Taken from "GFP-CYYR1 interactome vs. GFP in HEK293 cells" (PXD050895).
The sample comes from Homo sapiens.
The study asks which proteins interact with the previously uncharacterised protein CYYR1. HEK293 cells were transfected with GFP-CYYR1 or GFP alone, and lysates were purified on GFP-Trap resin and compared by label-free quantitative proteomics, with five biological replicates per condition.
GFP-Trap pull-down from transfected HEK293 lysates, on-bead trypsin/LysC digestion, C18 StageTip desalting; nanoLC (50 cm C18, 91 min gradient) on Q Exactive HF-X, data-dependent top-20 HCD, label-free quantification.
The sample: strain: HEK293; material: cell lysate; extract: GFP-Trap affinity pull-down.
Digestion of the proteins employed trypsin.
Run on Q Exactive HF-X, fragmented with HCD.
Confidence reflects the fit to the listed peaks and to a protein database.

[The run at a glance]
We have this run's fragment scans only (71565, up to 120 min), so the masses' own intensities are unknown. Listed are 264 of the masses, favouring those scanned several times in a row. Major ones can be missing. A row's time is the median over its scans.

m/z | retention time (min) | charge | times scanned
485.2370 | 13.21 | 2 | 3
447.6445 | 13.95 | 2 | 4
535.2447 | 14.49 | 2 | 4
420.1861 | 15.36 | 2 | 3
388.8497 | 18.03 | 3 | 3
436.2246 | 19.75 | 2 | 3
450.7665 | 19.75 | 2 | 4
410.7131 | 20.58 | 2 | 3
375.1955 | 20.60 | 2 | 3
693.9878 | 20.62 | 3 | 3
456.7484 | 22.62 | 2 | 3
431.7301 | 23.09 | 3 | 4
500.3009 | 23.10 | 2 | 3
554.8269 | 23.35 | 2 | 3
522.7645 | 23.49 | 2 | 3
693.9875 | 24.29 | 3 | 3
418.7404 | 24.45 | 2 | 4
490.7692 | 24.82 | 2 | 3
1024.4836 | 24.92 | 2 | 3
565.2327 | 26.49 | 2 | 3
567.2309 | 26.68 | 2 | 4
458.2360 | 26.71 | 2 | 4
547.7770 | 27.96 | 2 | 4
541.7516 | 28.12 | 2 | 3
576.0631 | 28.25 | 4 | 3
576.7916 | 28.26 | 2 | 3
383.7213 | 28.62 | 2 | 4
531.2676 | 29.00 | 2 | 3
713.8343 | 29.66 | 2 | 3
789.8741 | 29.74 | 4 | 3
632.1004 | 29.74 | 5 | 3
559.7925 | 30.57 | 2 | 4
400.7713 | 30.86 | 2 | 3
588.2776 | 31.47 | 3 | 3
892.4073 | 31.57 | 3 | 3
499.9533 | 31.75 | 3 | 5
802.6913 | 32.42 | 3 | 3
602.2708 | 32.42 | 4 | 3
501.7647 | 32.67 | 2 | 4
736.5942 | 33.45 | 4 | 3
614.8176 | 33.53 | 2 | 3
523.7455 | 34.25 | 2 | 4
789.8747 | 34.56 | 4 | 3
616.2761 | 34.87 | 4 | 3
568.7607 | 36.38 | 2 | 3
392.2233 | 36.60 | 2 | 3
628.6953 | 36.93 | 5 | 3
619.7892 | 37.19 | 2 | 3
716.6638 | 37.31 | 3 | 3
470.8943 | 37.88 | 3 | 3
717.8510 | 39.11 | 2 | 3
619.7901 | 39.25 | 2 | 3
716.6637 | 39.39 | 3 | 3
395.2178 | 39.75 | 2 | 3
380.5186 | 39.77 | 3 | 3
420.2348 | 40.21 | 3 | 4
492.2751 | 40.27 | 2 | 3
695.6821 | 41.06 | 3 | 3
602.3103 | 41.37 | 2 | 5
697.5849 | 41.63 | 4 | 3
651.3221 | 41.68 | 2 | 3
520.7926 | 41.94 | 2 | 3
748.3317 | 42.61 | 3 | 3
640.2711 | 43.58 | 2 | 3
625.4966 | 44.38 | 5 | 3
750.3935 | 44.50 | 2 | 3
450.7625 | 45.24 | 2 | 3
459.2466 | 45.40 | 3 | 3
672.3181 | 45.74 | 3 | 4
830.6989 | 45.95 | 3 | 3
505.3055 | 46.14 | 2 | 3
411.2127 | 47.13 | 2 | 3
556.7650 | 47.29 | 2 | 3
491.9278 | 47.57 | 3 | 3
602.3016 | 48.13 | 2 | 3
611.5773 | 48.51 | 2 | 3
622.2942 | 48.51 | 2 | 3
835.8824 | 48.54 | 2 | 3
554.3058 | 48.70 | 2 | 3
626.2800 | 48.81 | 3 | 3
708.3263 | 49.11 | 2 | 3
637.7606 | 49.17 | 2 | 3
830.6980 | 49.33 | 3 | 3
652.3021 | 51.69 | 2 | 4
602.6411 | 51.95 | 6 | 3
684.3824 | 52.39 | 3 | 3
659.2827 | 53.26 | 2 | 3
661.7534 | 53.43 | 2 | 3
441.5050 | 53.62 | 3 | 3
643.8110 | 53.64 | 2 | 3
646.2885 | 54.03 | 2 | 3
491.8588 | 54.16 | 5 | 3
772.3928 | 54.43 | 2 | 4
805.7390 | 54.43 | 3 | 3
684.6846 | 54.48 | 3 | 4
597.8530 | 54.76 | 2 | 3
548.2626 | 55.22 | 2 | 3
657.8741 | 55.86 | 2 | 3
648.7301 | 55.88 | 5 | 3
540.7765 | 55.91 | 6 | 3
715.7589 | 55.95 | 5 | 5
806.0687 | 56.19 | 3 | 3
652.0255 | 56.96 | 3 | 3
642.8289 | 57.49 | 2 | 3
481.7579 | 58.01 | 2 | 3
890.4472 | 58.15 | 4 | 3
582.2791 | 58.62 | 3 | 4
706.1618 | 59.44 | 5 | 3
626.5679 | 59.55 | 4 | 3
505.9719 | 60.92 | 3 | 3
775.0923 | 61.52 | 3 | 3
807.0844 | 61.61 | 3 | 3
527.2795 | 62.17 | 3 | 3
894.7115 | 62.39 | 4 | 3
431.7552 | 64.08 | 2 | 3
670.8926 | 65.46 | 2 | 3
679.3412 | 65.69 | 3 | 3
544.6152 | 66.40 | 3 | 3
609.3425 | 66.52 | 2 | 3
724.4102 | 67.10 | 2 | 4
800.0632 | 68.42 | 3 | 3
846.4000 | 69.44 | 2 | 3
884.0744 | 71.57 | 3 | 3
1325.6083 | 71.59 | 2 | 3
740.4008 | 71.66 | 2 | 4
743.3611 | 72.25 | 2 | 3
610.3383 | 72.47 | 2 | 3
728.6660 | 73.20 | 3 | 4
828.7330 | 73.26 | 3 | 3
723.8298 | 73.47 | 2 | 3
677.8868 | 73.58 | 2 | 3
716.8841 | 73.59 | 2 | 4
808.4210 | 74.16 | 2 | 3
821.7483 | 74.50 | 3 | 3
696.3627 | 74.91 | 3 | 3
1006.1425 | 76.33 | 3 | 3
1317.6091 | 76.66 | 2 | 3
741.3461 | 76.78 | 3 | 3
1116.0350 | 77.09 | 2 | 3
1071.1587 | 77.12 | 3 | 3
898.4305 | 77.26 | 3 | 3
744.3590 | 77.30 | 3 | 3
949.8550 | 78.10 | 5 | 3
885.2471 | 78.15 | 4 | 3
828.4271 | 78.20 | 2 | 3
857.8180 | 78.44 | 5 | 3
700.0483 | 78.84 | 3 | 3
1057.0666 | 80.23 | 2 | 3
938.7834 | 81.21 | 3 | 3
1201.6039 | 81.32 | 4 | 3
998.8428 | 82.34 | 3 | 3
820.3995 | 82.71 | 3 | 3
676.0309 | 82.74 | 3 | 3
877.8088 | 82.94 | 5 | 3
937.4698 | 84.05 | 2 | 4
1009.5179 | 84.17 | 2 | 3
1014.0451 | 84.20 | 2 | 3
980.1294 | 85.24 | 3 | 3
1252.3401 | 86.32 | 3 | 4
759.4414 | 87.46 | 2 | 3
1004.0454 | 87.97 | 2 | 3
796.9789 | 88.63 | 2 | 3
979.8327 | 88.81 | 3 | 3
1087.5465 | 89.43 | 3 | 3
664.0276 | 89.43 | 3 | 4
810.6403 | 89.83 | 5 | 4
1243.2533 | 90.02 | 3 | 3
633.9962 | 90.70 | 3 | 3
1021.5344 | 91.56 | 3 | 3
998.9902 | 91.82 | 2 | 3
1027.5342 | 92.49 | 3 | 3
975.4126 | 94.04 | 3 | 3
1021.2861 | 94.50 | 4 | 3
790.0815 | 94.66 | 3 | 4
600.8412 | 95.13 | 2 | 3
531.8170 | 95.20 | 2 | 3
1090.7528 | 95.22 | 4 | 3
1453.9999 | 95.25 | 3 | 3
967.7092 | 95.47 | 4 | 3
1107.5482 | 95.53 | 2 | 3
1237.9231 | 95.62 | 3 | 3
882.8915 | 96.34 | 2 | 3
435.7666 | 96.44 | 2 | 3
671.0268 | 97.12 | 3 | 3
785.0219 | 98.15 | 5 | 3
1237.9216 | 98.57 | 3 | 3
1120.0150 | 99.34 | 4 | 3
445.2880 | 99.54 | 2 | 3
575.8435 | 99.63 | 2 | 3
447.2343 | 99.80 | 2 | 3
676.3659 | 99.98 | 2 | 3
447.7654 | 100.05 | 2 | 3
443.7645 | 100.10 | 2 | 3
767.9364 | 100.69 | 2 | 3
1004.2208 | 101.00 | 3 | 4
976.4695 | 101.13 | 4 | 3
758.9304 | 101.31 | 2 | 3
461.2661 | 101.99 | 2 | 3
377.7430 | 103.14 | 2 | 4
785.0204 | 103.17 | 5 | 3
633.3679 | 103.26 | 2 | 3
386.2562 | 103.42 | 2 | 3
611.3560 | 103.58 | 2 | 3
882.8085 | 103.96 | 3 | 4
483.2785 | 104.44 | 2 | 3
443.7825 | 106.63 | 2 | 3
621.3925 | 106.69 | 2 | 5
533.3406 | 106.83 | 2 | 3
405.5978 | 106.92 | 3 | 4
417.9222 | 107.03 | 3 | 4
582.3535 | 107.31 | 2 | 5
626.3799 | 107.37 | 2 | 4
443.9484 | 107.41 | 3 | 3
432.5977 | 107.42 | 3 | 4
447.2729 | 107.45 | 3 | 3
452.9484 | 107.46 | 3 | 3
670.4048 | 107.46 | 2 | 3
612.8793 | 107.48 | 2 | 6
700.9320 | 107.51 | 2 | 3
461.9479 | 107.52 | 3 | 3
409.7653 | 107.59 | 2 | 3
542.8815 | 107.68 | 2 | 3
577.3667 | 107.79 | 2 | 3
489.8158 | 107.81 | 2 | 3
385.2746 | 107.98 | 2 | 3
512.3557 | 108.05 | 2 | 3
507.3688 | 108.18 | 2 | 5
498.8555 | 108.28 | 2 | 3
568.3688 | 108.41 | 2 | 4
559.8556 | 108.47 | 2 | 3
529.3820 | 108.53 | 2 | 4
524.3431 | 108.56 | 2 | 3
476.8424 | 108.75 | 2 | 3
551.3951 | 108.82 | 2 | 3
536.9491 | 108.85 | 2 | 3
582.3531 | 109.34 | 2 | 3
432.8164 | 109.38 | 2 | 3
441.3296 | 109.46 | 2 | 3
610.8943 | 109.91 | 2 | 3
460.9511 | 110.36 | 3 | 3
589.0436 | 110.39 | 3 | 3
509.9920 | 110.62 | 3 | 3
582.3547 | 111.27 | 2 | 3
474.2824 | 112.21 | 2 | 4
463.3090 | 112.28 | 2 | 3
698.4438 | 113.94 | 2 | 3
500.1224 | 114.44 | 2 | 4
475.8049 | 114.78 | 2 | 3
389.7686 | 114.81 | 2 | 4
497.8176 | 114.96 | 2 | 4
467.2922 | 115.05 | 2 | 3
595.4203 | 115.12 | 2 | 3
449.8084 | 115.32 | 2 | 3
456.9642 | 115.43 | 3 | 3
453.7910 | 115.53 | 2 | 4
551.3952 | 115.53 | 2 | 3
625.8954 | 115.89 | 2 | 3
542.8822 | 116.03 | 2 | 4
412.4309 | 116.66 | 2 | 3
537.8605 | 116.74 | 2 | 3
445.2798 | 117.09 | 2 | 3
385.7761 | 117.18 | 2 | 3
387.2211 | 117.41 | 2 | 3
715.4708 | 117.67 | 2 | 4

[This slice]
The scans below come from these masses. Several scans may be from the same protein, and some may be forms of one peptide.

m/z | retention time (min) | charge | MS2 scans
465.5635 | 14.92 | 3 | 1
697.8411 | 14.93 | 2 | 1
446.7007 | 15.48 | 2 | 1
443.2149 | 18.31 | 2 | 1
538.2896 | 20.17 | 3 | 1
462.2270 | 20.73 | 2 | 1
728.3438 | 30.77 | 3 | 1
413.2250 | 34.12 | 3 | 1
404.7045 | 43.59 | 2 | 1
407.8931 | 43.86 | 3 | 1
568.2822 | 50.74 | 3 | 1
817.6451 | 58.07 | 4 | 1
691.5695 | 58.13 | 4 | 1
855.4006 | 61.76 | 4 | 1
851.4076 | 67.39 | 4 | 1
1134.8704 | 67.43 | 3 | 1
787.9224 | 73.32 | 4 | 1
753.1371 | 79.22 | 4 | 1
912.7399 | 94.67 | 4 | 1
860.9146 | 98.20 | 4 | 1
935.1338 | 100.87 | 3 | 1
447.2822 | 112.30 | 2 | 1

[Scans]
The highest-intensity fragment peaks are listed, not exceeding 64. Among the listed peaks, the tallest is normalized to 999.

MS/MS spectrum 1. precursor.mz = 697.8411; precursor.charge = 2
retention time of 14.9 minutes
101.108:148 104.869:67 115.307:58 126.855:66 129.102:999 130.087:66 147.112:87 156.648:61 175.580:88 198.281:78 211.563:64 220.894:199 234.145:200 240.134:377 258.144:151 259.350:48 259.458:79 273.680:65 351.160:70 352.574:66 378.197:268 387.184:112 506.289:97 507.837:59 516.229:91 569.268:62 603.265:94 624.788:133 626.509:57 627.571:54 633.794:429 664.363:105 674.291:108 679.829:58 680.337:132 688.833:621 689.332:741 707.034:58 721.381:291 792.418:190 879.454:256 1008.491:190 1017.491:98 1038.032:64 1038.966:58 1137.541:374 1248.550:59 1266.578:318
Proposed sequence: KEEESAGGTKGSSK
Posterior probability: 99%
Not ruled out: none
Peaks accounted for: 129.10 = y1-H2O | 689.33 = precursor-NH3++ | 688.83 = precursor-H2O++ | 633.79 = y13++ | 240.13 = b2-H2O | 1137.54 = y12 | 1266.58 = y13 | 721.38 = y8 | 378.20 = y4 | 879.45 = y10 | 234.15 = y2 | 792.42 = y9 | 1008.49 = y11 | 258.14 = b2 | 101.11 = a1 | 624.79 = b13++ | 387.18 = b3 | 674.29 = b6 | 664.36 = y7 | 1017.49 = b10 | 506.29 = y5 | 603.27 = b5 | 516.23 = b4 | 147.11 = y1 | 130.09 = y1-NH3 | 569.27 = y12++ | 1248.55 = b13

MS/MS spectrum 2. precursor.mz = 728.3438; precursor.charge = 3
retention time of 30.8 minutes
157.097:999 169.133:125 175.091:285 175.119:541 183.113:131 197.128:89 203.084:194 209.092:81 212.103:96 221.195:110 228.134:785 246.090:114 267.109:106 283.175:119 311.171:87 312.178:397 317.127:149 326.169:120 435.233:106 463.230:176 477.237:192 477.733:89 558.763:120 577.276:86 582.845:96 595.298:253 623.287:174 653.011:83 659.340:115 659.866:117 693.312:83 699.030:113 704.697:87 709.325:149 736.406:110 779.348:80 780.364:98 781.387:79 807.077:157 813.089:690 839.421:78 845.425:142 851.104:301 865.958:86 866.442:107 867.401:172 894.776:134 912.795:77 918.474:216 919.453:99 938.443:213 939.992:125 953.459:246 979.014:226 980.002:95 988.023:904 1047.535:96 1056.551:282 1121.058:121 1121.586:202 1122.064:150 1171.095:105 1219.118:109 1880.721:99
Proposed sequence: RHEVTICNYEASANPADHR
Posterior probability: 90%
Not ruled out: none
Peaks accounted for: 175.12 = y1 | 312.18 = y2 | 595.30 = y5 | 953.46 = b8 | 938.44 = y9 | 477.24 = b8++ | 623.29 = b10++ | 867.40 = y8 | 709.33 = y6 | 558.76 = b9++ | 736.41 = b6 | 780.36 = y7 | 577.28 = y5-H2O | 693.31 = b12-H2O++ | 839.42 = b7

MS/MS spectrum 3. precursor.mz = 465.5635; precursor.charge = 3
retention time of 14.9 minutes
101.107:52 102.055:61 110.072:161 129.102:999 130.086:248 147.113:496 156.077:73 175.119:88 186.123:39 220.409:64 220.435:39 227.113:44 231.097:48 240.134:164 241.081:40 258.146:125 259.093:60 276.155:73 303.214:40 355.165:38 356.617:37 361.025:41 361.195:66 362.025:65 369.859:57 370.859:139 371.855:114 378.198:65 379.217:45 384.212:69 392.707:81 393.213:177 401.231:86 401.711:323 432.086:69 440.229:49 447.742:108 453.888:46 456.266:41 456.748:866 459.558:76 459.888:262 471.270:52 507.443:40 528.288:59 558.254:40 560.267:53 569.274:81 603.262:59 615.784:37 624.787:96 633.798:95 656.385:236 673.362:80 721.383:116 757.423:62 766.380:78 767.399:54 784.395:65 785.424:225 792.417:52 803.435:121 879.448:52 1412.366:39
Same neutral mass as scan 1, at another charge and at about the same time. Recurring here: that scan's b13++, y1, y4, y8, y9, y10, y12++ and y13++.
Proposed sequence: KEEESAGGTKGSSK
Posterior probability: 99%
Not ruled out: none
Peaks accounted for: 129.10 = y1-H2O | 147.11 = y1 | 459.89 = precursor-NH3+++ | 130.09 = y1-NH3 | 240.13 = b2-H2O | 258.15 = b2 | 721.38 = y8 | 624.79 = b13++ | 633.80 = y13++ | 569.27 = y12++ | 459.56 = precursor-H2O+++ | 361.20 = y8++ | 378.20 = y4 | 102.06 = imm. E | 603.26 = b5 | 560.27 = y12-H2O++ | 101.11 = a1 | 879.45 = y10 | 792.42 = y9 | 440.23 = y10++ | 615.78 = b13-H2O++

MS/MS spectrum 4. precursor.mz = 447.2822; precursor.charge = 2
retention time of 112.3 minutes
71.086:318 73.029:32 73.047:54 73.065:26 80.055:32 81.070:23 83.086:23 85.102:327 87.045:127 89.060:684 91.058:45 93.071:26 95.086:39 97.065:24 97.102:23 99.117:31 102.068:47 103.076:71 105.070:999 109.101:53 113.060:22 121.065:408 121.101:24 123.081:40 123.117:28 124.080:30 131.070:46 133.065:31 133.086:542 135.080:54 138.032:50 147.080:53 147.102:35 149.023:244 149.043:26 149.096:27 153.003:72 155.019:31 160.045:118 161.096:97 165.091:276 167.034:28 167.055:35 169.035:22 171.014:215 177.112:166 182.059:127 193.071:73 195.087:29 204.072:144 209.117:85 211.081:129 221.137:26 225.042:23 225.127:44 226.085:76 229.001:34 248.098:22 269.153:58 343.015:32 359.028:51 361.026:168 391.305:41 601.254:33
Proposed sequence: unassigned

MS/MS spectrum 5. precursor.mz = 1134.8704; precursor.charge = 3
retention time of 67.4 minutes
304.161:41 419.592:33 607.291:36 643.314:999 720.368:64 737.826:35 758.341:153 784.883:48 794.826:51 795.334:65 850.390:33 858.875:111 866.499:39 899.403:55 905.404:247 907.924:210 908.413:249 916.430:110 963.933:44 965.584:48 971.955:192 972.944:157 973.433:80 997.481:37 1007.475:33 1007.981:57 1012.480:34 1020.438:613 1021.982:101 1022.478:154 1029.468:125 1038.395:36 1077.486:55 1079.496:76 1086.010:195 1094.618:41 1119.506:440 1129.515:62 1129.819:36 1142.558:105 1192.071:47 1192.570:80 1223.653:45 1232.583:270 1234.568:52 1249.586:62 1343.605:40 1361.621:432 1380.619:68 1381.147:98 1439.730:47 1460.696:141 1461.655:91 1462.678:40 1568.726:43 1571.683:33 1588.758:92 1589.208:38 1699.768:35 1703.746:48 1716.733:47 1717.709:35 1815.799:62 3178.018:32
Proposed sequence: LLPERKEVEETDEMDQVELVDFDPNQER
Posterior probability: 99%
Not ruled out: none
Peaks accounted for: 643.31 = y5 | 1020.44 = y8 | 1119.51 = y9 | 1361.62 = y11 | 1232.58 = y10 | 905.40 = y7 | 907.92 = b15++ | 1086.01 = b18++ | 971.96 = b16++ | 758.34 = y6 | 1460.70 = y12 | 1142.56 = b19++ | 1588.76 = y13 | 1192.57 = b20++ isotope | 973.43 = y16-H2O++ | 720.37 = b12++ | 1249.59 = b21++ | 899.40 = b15-NH3++ | 1077.49 = b18-NH3++ | 965.58 = b8 | 784.88 = b13++ | 1192.07 = b20++ | 1439.73 = b12 | 1223.65 = b10 | 1094.62 = b9 | 304.16 = y2 | 1343.61 = y11-H2O | 866.50 = b7 | 1012.48 = b17-H2O++

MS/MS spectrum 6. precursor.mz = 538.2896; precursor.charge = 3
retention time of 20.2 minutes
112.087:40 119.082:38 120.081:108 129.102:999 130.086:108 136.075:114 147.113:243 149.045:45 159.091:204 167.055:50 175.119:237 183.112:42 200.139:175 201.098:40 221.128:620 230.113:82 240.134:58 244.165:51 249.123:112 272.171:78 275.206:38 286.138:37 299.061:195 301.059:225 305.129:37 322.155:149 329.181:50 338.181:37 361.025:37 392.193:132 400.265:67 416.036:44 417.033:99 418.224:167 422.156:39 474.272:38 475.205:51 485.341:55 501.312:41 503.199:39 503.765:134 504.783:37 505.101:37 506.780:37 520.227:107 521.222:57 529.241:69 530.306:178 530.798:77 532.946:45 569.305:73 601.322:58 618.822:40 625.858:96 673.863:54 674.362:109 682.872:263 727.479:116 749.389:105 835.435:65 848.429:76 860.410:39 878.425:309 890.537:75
Proposed sequence: TFNLEKQNHTPRK
Posterior probability: 99%
Not ruled out: none
Peaks accounted for: 129.10 = y1-H2O | 221.13 = a2 | 682.87 = y11++ | 147.11 = y1 | 249.12 = b2 | 674.36 = y11-NH3++ | 130.09 = y1-NH3 | 120.08 = imm. F | 569.31 = y9++ | 400.27 = y3 | 673.86 = y11-H2O++ | 501.31 = y4 | 112.09 = imm. R-NH3 | 504.78 = y8++

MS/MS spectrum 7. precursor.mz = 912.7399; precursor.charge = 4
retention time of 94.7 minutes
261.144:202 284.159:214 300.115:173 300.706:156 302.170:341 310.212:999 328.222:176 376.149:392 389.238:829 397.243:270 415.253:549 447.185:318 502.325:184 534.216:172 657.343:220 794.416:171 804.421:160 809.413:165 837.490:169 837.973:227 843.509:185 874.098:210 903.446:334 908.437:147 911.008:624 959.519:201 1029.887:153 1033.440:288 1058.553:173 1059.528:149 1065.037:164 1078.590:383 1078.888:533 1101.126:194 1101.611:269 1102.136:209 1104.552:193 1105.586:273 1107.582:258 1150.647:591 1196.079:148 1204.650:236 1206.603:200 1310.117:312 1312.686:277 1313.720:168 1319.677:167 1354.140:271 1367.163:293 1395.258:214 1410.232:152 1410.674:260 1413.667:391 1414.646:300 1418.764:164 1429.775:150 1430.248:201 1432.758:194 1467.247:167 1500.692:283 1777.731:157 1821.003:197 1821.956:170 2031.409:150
Proposed sequence: LTISPDYAYGATGHPGIIPPHATLVFDVELLKLE
Posterior probability: 90%
Not ruled out: none
Peaks accounted for: 310.21 = b3-H2O | 389.24 = y3 | 911.01 = y16++ | 415.25 = b4 | 376.15 = int PDY | 302.17 = int TIS | 447.19 = int PDYA | 397.24 = b4-H2O | 1107.58 = y31+++ | 284.16 = int TIS-H2O | 261.14 = y2 | 1821.00 = y16 | 1101.13 = y20++ | 843.51 = y7 | 502.33 = y4 | 328.22 = b3 | 300.12 = int SPD | 1429.78 = y27++

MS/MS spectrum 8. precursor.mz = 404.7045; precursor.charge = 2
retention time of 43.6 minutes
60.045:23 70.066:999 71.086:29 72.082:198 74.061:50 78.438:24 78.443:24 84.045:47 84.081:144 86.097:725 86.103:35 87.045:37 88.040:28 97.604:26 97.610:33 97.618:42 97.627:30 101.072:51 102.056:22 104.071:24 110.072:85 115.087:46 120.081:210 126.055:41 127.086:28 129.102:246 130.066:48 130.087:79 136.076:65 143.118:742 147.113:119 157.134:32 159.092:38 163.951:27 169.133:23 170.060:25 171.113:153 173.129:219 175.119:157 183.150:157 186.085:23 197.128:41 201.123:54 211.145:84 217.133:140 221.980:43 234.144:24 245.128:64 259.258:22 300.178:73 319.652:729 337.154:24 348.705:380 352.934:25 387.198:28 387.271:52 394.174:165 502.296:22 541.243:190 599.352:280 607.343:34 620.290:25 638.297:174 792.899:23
Proposed sequence: GLPFGCSK
Posterior probability: 99%
Not ruled out: none
Peaks accounted for: 70.07 = imm. P | 143.12 = a2 | 319.65 = y6++ | 86.10 = imm. L/I | 129.10 = y1-H2O | 120.08 = imm. F | 541.24 = y5 | 638.30 = y6 | 394.17 = y4 | 183.15 = int LP-CO | 171.11 = b2 | 84.08 = imm. K-NH3 | 217.13 = int PF-CO | 147.11 = y1 | 211.15 = int LP | 130.09 = y1-NH3 | 245.13 = int PF | 620.29 = y6-H2O | 337.15 = y3 | 234.14 = y2 | 60.05 = imm. S

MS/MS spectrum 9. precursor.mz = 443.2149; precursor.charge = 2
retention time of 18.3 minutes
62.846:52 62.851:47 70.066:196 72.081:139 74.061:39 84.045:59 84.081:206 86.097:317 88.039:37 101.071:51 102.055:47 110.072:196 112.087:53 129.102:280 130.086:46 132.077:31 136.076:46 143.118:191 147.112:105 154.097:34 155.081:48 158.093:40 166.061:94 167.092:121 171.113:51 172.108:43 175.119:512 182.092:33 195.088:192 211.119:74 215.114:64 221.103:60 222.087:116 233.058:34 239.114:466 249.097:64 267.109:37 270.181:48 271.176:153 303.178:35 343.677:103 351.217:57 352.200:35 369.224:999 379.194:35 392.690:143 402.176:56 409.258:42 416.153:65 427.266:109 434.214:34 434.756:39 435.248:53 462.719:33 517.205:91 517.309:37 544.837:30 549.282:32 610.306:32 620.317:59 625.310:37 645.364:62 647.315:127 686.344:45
Proposed sequence: THYDPPR
Posterior probability: 99%
Not ruled out: none
Peaks accounted for: 369.22 = y3 | 175.12 = y1 | 239.11 = b2 | 70.07 = imm. P | 110.07 = imm. H | 392.69 = y6++ | 647.32 = y5 | 517.21 = b4 | 211.12 = a2 | 416.15 = int HYD | 221.10 = b2-H2O | 402.18 = b3 | 112.09 = imm. R-NH3 | 136.08 = imm. Y | 158.09 = y1-NH3 | 74.06 = a1 | 88.04 = imm. D | 352.20 = y3-NH3

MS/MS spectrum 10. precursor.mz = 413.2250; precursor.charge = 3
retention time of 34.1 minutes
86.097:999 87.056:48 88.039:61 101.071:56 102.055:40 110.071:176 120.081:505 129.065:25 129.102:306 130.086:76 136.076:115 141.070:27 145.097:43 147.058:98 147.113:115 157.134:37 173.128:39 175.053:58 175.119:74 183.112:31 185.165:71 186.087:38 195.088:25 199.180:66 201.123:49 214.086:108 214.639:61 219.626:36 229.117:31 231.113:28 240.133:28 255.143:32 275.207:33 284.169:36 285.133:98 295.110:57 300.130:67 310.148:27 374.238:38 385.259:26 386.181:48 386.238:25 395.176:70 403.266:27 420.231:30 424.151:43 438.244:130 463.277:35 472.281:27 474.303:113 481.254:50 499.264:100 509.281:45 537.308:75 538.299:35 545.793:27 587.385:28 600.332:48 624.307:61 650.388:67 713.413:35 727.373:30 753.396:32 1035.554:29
Proposed sequence: FM[Oxidation]ELNLAQKK
Posterior probability: 99%
Not ruled out: none
Peaks accounted for: 86.10 = imm. L/I | 120.08 = imm. F | 129.10 = y1-H2O | 147.11 = y1 | 474.30 = y4 | 130.09 = y1-NH3 | 295.11 = b2 | 101.07 = imm. Q | 87.06 = imm. N | 424.15 = b3 | 102.06 = imm. E | 463.28 = y8-H2O++ | 275.21 = y2 | 587.39 = y5 | 231.11 = b2-CH4SO | 545.79 = y9++ | 472.28 = y8++ | 403.27 = y3 | 386.24 = y3-NH3

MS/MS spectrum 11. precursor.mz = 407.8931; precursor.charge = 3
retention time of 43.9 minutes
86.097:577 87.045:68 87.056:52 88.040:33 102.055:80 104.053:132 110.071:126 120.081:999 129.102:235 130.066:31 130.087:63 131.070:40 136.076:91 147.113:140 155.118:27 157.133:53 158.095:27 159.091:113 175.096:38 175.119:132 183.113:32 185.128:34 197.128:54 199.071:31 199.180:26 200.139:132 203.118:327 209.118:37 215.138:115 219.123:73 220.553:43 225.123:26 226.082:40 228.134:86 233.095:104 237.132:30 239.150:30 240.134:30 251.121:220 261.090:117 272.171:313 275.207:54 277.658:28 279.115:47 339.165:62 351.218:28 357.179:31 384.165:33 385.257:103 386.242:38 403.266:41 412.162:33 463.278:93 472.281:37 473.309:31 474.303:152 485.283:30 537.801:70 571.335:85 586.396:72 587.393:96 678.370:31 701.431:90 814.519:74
Relative to scan 10, the neutral mass is about 16.00 Da lighter. Recurring here: scan 10's y1, y2, y3, y4, y5 and y8++. Moved by the same mass, divided by the ion's charge: that scan's b2 to 279.12, y9++ to 537.80.
Proposed sequence: FMELNLAQKK
Posterior probability: 99%
Not ruled out: none
Peaks accounted for: 120.08 = imm. F | 86.10 = imm. L/I | 129.10 = y1-H2O | 251.12 = a2 | 474.30 = y4 | 147.11 = y1 | 104.05 = imm. M | 200.14 = int LN-CO | 261.09 = int ME | 233.10 = int ME-CO | 385.26 = y3-H2O | 587.39 = y5 | 463.28 = y8-H2O++ | 701.43 = y6 | 228.13 = int LN | 102.06 = imm. E | 814.52 = y7 | 537.80 = y9++ | 130.09 = y1-NH3 | 339.17 = int ELN-H2O | 275.21 = y2 | 157.13 = int LA-CO | 87.06 = imm. N | 279.12 = b2 | 403.27 = y3 | 386.24 = y3-NH3 | 472.28 = y8++ | 185.13 = int LA | 357.18 = int ELN | 351.22 = y6++

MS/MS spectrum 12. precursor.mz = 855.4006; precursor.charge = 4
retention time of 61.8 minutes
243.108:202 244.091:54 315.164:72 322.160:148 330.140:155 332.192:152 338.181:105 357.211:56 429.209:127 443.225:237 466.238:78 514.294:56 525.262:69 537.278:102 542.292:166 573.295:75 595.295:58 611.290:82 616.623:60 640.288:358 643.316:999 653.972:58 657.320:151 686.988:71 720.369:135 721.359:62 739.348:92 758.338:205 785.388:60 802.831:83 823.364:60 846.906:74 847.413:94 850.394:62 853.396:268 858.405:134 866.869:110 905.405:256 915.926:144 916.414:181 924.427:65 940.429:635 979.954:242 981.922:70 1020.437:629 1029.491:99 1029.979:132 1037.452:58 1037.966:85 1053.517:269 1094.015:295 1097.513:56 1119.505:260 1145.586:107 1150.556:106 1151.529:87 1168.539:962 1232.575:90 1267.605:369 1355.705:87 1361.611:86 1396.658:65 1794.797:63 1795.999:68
Against scan 5, the neutral mass is about 15.98 Da heavier. Shared peaks include that scan's b12++, y5, y6, y7, y8, y9, y10 and y11. Shifted by that mass, divided by the ion's charge: scan 5's b15++ to 915.93, b16++ to 979.95, b18++ to 1094.02, b19++ to 1150.56.
Proposed sequence: LLPERKEVEETDEM[Oxidation]DQVELVDFDPNQER
Posterior probability: 90%
Not ruled out: none
Peaks accounted for: 643.32 = y5 | 1020.44 = y8 | 1094.02 = b18++ | 1119.51 = y9 | 905.41 = y7 | 979.95 = b16++ | 758.34 = y6 | 322.16 = y5++ | 915.93 = b15++ | 720.37 = b12++ | 858.41 = b14++ | 1150.56 = b19++ | 1029.49 = b17++ | 1232.58 = y10 | 1361.61 = y11 | 981.92 = y16-NH3++ | 357.21 = int KEV

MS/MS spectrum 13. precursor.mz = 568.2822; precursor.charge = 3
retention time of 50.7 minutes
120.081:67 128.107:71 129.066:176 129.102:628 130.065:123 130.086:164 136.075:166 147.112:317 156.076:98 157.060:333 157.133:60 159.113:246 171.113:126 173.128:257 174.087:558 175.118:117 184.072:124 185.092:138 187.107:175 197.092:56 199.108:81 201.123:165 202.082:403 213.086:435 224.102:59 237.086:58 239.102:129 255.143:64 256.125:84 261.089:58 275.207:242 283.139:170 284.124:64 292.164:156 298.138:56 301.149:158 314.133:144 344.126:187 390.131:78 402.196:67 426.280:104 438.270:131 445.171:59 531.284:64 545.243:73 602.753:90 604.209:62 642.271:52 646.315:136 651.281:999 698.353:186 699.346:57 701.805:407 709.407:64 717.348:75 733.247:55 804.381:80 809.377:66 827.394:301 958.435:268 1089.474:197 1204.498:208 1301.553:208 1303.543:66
Proposed sequence: VRGLPWSCSADEVQR
Posterior probability: 90%
Not ruled out: none
Peaks accounted for: 646.32 = y5 | 175.12 = y1 | 426.28 = b4 | 804.38 = y7 | 717.35 = y6 | 120.08 = b2-NH3++ | 531.28 = y4 | 709.41 = b6 | 699.35 = y6-H2O
Probably co-isolated: NSVTPDMMEEMYKK (3+), giving 147.11 = y1 | 202.08 = b2 | 275.21 = y2 | 301.15 = b3 | 402.20 = b4 | 438.27 = y3 | 698.35 = y5 | 827.39 = y6 | 958.44 = y7 | 1089.47 = y8 | 1204.50 = y9 | 1301.55 = y10

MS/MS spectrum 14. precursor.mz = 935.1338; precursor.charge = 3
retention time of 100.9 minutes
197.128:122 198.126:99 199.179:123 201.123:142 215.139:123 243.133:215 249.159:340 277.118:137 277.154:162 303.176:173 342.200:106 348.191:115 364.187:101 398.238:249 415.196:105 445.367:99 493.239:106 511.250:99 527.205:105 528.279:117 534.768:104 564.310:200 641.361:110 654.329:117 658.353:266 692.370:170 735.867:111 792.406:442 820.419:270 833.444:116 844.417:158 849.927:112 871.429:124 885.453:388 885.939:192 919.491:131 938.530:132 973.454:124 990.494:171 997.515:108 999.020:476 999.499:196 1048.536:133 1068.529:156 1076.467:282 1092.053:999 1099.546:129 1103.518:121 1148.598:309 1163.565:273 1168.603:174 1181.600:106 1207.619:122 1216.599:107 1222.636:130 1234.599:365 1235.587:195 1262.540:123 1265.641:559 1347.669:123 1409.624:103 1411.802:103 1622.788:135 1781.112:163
Proposed sequence: NAPSPAATSSIAISGMIADEVQQRFEL
Posterior probability: 90%
Not ruled out: none
Peaks accounted for: 1234.60 = y10 | 1163.57 = y9 | 820.42 = y6 | 243.13 = y2-H2O | 564.31 = y4 | 692.37 = y5 | 1068.53 = b12 | 1622.79 = y14 | 1048.54 = y8 | 919.49 = y7 | 1347.67 = y11 | 1216.60 = y10-H2O | 1181.60 = b13
Probably co-isolated: EVWLLETPQADDFWCEGEPYPGPK (3+), giving 398.24 = y4 | 415.20 = b3 | 528.28 = b4 | 641.36 = b5 | 658.35 = y6 | 844.42 = y8 | 973.45 = y9 | 1076.47 = y10 | 1262.54 = y11

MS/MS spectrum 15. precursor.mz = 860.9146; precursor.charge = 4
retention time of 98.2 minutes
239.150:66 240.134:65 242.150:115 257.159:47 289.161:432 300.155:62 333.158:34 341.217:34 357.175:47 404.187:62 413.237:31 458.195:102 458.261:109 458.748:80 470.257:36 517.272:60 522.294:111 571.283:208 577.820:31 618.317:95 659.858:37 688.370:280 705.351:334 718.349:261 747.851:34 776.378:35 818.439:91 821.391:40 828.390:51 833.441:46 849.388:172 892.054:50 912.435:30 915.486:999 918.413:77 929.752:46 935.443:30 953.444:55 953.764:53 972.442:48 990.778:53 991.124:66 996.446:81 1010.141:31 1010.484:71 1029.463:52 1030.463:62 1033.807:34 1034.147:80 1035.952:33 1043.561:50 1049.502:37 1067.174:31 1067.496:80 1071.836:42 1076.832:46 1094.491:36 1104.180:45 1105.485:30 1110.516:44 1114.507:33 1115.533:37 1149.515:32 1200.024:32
Proposed sequence: RGEDLFMCM[Oxidation]DIQLVE[Dehydrated]ALCGFQKPISTLDNR
Posterior probability: 20%
Not ruled out: RGEDLFMCM[Oxidation]D[Dehydrated]IQLVEALCGFQKPISTLDNR, probability 15%
Localization is not certain.
Fragments explained for the first candidate: 915.49 = y8 | 289.16 = y2 | 705.35 = y6 | 688.37 = y12++ | 718.35 = b6 | 571.28 = b5 | 849.39 = b7 | 242.15 = int IQ | 522.29 = y9++ | 458.20 = b4 | 618.32 = y5 | 818.44 = y7 | 404.19 = y3 | 517.27 = y4 | 257.16 = int QK | 357.18 = int DIQ | 821.39 = a7 | 659.86 = y11++ | 470.26 = int DIQL | 341.22 = int QLV | 333.16 = int GFQ

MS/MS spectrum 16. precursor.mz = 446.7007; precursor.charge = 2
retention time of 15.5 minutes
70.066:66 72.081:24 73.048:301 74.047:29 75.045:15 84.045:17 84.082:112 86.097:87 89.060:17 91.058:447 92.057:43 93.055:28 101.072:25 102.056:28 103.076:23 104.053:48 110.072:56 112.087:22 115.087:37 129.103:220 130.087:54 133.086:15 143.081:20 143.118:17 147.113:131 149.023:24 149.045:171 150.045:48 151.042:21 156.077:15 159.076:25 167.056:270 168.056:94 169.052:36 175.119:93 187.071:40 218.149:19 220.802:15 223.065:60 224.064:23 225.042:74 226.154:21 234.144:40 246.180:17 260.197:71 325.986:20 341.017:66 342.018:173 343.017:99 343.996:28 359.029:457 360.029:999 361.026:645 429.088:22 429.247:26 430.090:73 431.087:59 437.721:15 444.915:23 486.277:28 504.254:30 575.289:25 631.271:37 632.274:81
Proposed sequence: GEMATGNGR
Posterior probability: 90%
Not ruled out: none
Peaks accounted for: 175.12 = y1 | 104.05 = imm. M | 187.07 = b2 | 504.25 = y5 | 102.06 = imm. E | 159.08 = a2 | 575.29 = y6 | 112.09 = imm. R-NH3 | 84.05 = imm. E-H2O

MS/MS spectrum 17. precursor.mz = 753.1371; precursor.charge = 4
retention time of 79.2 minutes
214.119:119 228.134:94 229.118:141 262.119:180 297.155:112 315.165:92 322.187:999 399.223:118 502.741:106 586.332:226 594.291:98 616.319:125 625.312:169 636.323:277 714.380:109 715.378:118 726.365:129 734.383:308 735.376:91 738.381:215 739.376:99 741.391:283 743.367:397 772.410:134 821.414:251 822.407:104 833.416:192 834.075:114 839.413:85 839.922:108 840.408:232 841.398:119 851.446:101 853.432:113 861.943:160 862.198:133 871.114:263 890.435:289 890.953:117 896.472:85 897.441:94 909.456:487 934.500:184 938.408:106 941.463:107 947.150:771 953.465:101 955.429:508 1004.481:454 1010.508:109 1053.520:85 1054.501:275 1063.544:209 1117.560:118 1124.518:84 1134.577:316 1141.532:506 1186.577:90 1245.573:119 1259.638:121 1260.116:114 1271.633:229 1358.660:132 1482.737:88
Proposed sequence: AVIDLNNRWFNGQPIHAELSPVTDFR
Posterior probability: 99%
Not ruled out: none
Peaks accounted for: 322.19 = y2 | 947.15 = y24+++ | 909.46 = y23+++ | 1134.58 = y10 | 734.38 = y6 | 741.39 = y13++ | 636.32 = y11++ | 871.11 = y22+++ | 821.41 = y7 | 1271.63 = y11 | 1063.54 = y9 | 833.42 = y21+++ | 934.50 = y8 | 262.12 = int FN | 229.12 = int ID | 399.22 = b4 | 1117.56 = y10-NH3 | 890.95 = y16++ | 228.13 = int LN | 735.38 = y25++++
Probably co-isolated: SVREDGVFNISVDNTCSLFR (3+), giving 625.31 = y5 | 726.37 = y6 | 743.37 = b7 | 840.41 = y7 | 890.44 = b8 | 955.43 = y8 | 1004.48 = b9 | 1054.50 = y9 | 1141.53 = y10

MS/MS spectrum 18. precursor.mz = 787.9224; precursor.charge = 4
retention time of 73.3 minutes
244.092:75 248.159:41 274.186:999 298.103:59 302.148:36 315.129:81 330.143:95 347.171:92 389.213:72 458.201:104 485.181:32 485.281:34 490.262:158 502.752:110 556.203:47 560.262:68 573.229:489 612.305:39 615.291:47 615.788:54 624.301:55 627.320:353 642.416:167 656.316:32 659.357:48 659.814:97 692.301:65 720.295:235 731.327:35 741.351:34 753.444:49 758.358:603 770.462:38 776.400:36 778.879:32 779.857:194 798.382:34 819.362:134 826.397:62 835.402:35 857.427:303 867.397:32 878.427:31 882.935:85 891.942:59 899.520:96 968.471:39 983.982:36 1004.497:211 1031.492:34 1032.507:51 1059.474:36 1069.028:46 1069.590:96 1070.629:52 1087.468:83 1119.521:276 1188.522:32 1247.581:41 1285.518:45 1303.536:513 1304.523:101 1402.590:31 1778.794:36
Proposed sequence: AVAPTM[Oxidation]SLHGSHLYTSLPSLGLEQPLALTK
Posterior probability: 90%
Not ruled out: none
Peaks accounted for: 627.32 = b18+++ | 642.42 = y6 | 899.52 = y8 | 882.94 = b17-H2O++ | 826.40 = b16-H2O++ | 891.94 = b17++ | 753.44 = y7-NH3 | 1069.03 = b21++ | 248.16 = y2 | 770.46 = y7 | 983.98 = b19++ | 835.40 = b16++ | 741.35 = b14++ | 656.32 = b19+++

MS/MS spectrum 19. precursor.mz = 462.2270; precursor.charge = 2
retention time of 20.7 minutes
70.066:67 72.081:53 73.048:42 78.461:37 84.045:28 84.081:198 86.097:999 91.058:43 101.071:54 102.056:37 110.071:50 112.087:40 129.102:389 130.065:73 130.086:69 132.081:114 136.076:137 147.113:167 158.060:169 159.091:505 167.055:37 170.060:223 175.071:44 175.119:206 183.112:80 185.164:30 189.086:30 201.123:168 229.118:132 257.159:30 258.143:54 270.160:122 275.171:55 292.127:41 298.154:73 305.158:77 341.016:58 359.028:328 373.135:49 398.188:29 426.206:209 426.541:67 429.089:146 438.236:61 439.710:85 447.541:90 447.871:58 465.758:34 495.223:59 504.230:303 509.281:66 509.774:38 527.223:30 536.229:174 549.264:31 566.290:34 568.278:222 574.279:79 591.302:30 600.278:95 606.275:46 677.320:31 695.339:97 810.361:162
Proposed sequence: LDEQYQK
Posterior probability: 99%
Not ruled out: none
Peaks accounted for: 86.10 = imm. L/I | 129.10 = y1-H2O | 84.08 = imm. K-NH3 | 201.12 = a2 | 147.11 = y1 | 810.36 = y6 | 136.08 = imm. Y | 229.12 = b2 | 695.34 = y5 | 130.09 = y1-NH3 | 438.24 = y3 | 275.17 = y2 | 101.07 = imm. Q | 258.14 = y2-NH3 | 373.14 = int DEQ | 102.06 = imm. E | 566.29 = y4 | 549.26 = y4-NH3 | 677.32 = y5-H2O | 257.16 = y2-H2O | 84.05 = imm. E-H2O

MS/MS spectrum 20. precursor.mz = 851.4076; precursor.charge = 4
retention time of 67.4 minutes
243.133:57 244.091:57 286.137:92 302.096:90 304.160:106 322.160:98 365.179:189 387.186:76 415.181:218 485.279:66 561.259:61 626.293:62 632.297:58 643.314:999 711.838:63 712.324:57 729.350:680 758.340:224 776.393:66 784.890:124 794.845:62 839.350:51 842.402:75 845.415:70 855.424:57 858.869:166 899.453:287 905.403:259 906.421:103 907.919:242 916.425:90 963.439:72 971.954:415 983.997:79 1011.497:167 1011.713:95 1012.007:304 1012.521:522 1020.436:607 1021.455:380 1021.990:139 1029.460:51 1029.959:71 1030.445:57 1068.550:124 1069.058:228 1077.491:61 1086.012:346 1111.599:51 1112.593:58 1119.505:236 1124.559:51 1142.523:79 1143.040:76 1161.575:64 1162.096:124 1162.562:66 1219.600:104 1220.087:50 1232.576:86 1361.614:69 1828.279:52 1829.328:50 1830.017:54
The same neutral mass as scan 5, at another charge and at about the same time. Shared peaks include that scan's y2, y5, y6, y7, y8, y9, y10 and y11.
Proposed sequence: LLPERKEVEETDEMDQVELVDFDPNQER
Posterior probability: 90%
Not ruled out: none
Peaks accounted for: 643.31 = y5 | 1020.44 = y8 | 971.95 = b16++ | 1086.01 = b18++ | 905.40 = y7 | 907.92 = b15++ | 1119.51 = y9 | 758.34 = y6 | 784.89 = b13++ | 304.16 = y2 | 322.16 = y5++ | 1232.58 = y10 | 963.44 = b16-NH3++ | 1361.61 = y11 | 626.29 = y5-NH3 | 1077.49 = b18-NH3++ | 244.09 = int DQ | 243.13 = int EL

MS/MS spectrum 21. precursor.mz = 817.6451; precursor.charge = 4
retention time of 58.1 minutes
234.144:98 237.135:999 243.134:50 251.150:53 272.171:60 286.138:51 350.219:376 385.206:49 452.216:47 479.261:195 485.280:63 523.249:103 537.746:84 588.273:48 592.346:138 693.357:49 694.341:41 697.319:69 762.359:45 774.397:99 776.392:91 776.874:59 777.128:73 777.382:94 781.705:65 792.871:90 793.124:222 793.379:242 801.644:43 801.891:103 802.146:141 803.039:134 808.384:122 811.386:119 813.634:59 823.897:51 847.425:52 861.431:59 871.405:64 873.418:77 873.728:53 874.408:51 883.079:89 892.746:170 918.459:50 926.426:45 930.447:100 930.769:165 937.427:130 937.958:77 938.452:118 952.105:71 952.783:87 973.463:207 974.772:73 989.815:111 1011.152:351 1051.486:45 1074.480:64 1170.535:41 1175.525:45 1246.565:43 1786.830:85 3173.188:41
Proposed sequence: VHIEIGPDGRVTGEADVEFATHEDAVAAM[Oxidation]SK
Posterior probability: 99%
Not ruled out: none
Peaks accounted for: 237.14 = b2 | 350.22 = b3 | 1011.15 = y29+++ | 793.38 = y30++++ 2nd isotope | 793.12 = y30++++ isotope | 973.46 = y28+++ | 479.26 = b4 | 892.75 = y26+++ | 802.15 = precursor-CH4SO++++ 2nd isotope | 592.35 = b5 | 803.04 = y23+++ | 937.43 = y9 | 808.38 = y8 | 811.39 = y15++ | 938.45 = b18++ isotope | 801.89 = precursor-CH4SO++++ isotope | 523.25 = y5 | 930.45 = y27+++ | 234.14 = y2 | 792.87 = y30++++ | 537.75 = y10++ | 937.96 = b18++ | 697.32 = y13++ | 1074.48 = y10 | 861.43 = b8 | 251.15 = int HI | 873.73 = y25+++ | 286.14 = int ADV | 823.90 = b16++ | 243.13 = int IE | 918.46 = b9 | 693.36 = y7 | 588.27 = y11++ | 452.22 = y4 | 1175.53 = y11 | 1246.57 = y12 | 801.64 = precursor-CH4SO++++

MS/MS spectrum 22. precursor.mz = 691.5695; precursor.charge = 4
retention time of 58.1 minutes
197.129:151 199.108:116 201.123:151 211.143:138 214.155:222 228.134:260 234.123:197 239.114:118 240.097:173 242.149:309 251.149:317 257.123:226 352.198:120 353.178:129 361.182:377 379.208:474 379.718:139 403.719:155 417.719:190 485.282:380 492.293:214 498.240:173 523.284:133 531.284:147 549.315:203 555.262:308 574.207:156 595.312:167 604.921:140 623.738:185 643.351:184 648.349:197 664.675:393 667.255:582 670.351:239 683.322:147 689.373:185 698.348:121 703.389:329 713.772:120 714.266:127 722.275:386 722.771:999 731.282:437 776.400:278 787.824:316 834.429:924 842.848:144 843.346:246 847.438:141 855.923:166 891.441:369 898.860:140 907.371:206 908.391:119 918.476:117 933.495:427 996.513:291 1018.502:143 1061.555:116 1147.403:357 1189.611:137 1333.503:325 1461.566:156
Proposed sequence: IHQIGPGMVQQIQSVCM[Oxidation]E[Dehydrated]CQGHGER
Posterior probability: 85%
Not ruled out: none
Peaks accounted for: 722.77 = y13-NH3++ | 834.43 = b8 | 667.26 = y12++ | 379.21 = b3 | 731.28 = y13++ | 933.50 = b9 | 722.28 = y13-H2O++ | 361.18 = y3 | 1147.40 = y10 | 703.39 = b7 | 1333.50 = y12 | 251.15 = b2 | 787.82 = y14++ | 242.15 = int QI | 555.26 = y5 | 228.13 = int VQ | 843.35 = y15-NH3++ | 257.12 = int QQ | 214.16 = int QI-CO | 492.29 = b4 | 907.37 = y16-NH3++ | 549.32 = b5 | 417.72 = b8++ | 623.74 = y11++ | 498.24 = y4 | 595.31 = b11++ | 1461.57 = y13 | 574.21 = y10++ | 683.32 = y6 | 531.28 = b10++ | 842.85 = y15-H2O++ | 1189.61 = b11 | 352.20 = b7++ | 1061.56 = b10

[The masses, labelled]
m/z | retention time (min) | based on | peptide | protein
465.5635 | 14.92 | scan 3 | KEEESAGGTKGSSK | UBE2M
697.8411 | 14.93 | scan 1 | KEEESAGGTKGSSK | UBE2M
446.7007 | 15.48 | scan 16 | GEMATGNGR | VBP1
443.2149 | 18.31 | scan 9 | THYDPPR | HNRNPH1 (or a close relative)
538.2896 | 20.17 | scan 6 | TFNLEKQNHTPRK | NONO
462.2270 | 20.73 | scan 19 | LDEQYQK | VBP1
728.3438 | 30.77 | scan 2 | RHEVTICNYEASANPADHR | PITHD1
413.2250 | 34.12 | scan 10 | FM[Oxidation]ELNLAQKK | VBP1
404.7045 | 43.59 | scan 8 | GLPFGCSK | HNRNPH1 (or a close relative)
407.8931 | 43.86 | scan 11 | FMELNLAQKK | VBP1
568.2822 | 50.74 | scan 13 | VRGLPWSCSADEVQR | HNRNPH1
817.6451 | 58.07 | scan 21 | VHIEIGPDGRVTGEADVEFATHEDAVAAM[Oxidation]SK | HNRNPH1
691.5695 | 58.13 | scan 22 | IHQIGPGMVQQIQSVCM[Oxidation]E[Dehydrated]CQGHGER | DNAJA1
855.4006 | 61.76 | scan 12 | LLPERKEVEETDEM[Oxidation]DQVELVDFDPNQER | DNAJA1
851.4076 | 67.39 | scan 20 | LLPERKEVEETDEMDQVELVDFDPNQER | DNAJA1
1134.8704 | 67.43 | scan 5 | LLPERKEVEETDEMDQVELVDFDPNQER | DNAJA1
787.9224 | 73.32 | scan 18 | AVAPTM[Oxidation]SLHGSHLYTSLPSLGLEQPLALTK | VGLL4
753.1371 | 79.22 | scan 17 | AVIDLNNRWFNGQPIHAELSPVTDFR | U2AF1
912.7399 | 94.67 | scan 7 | LTISPDYAYGATGHPGIIPPHATLVFDVELLKLE | FKBP1A (or a close relative)
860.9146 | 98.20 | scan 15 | RGEDLFMCM[Oxidation]DIQLVE[Dehydrated]ALCGFQKPISTLDNR (only a guess) | DNAJA1, if the peptide is right
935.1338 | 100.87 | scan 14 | NAPSPAATSSIAISGMIADEVQQRFEL | L2HGDH
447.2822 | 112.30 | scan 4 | unlabelled | -

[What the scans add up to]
- Scans 5, 12, 20 and 22: 2 peptides of DnaJ homolog subfamily A member 1 (DNAJA1, P31689). These scans cover residues 162-186 and 345-372 of its 397 residues. Scan 15 may belong here too.
- Scans 8, 9, 13 and 21: 4 peptides of Heterogeneous nuclear ribonucleoprotein H (HNRNPH1, P31943). These scans cover residues 15-29, 117-124, 193-199 and 317-347 of its 449 residues. 2 of the peptides could also come from a close relative.
- Scans 10, 11, 16 and 19: 3 peptides of Prefoldin subunit 3 (VBP1, P61758). These scans cover residues 11-19, 53-59 and 62-71 of its 197 residues.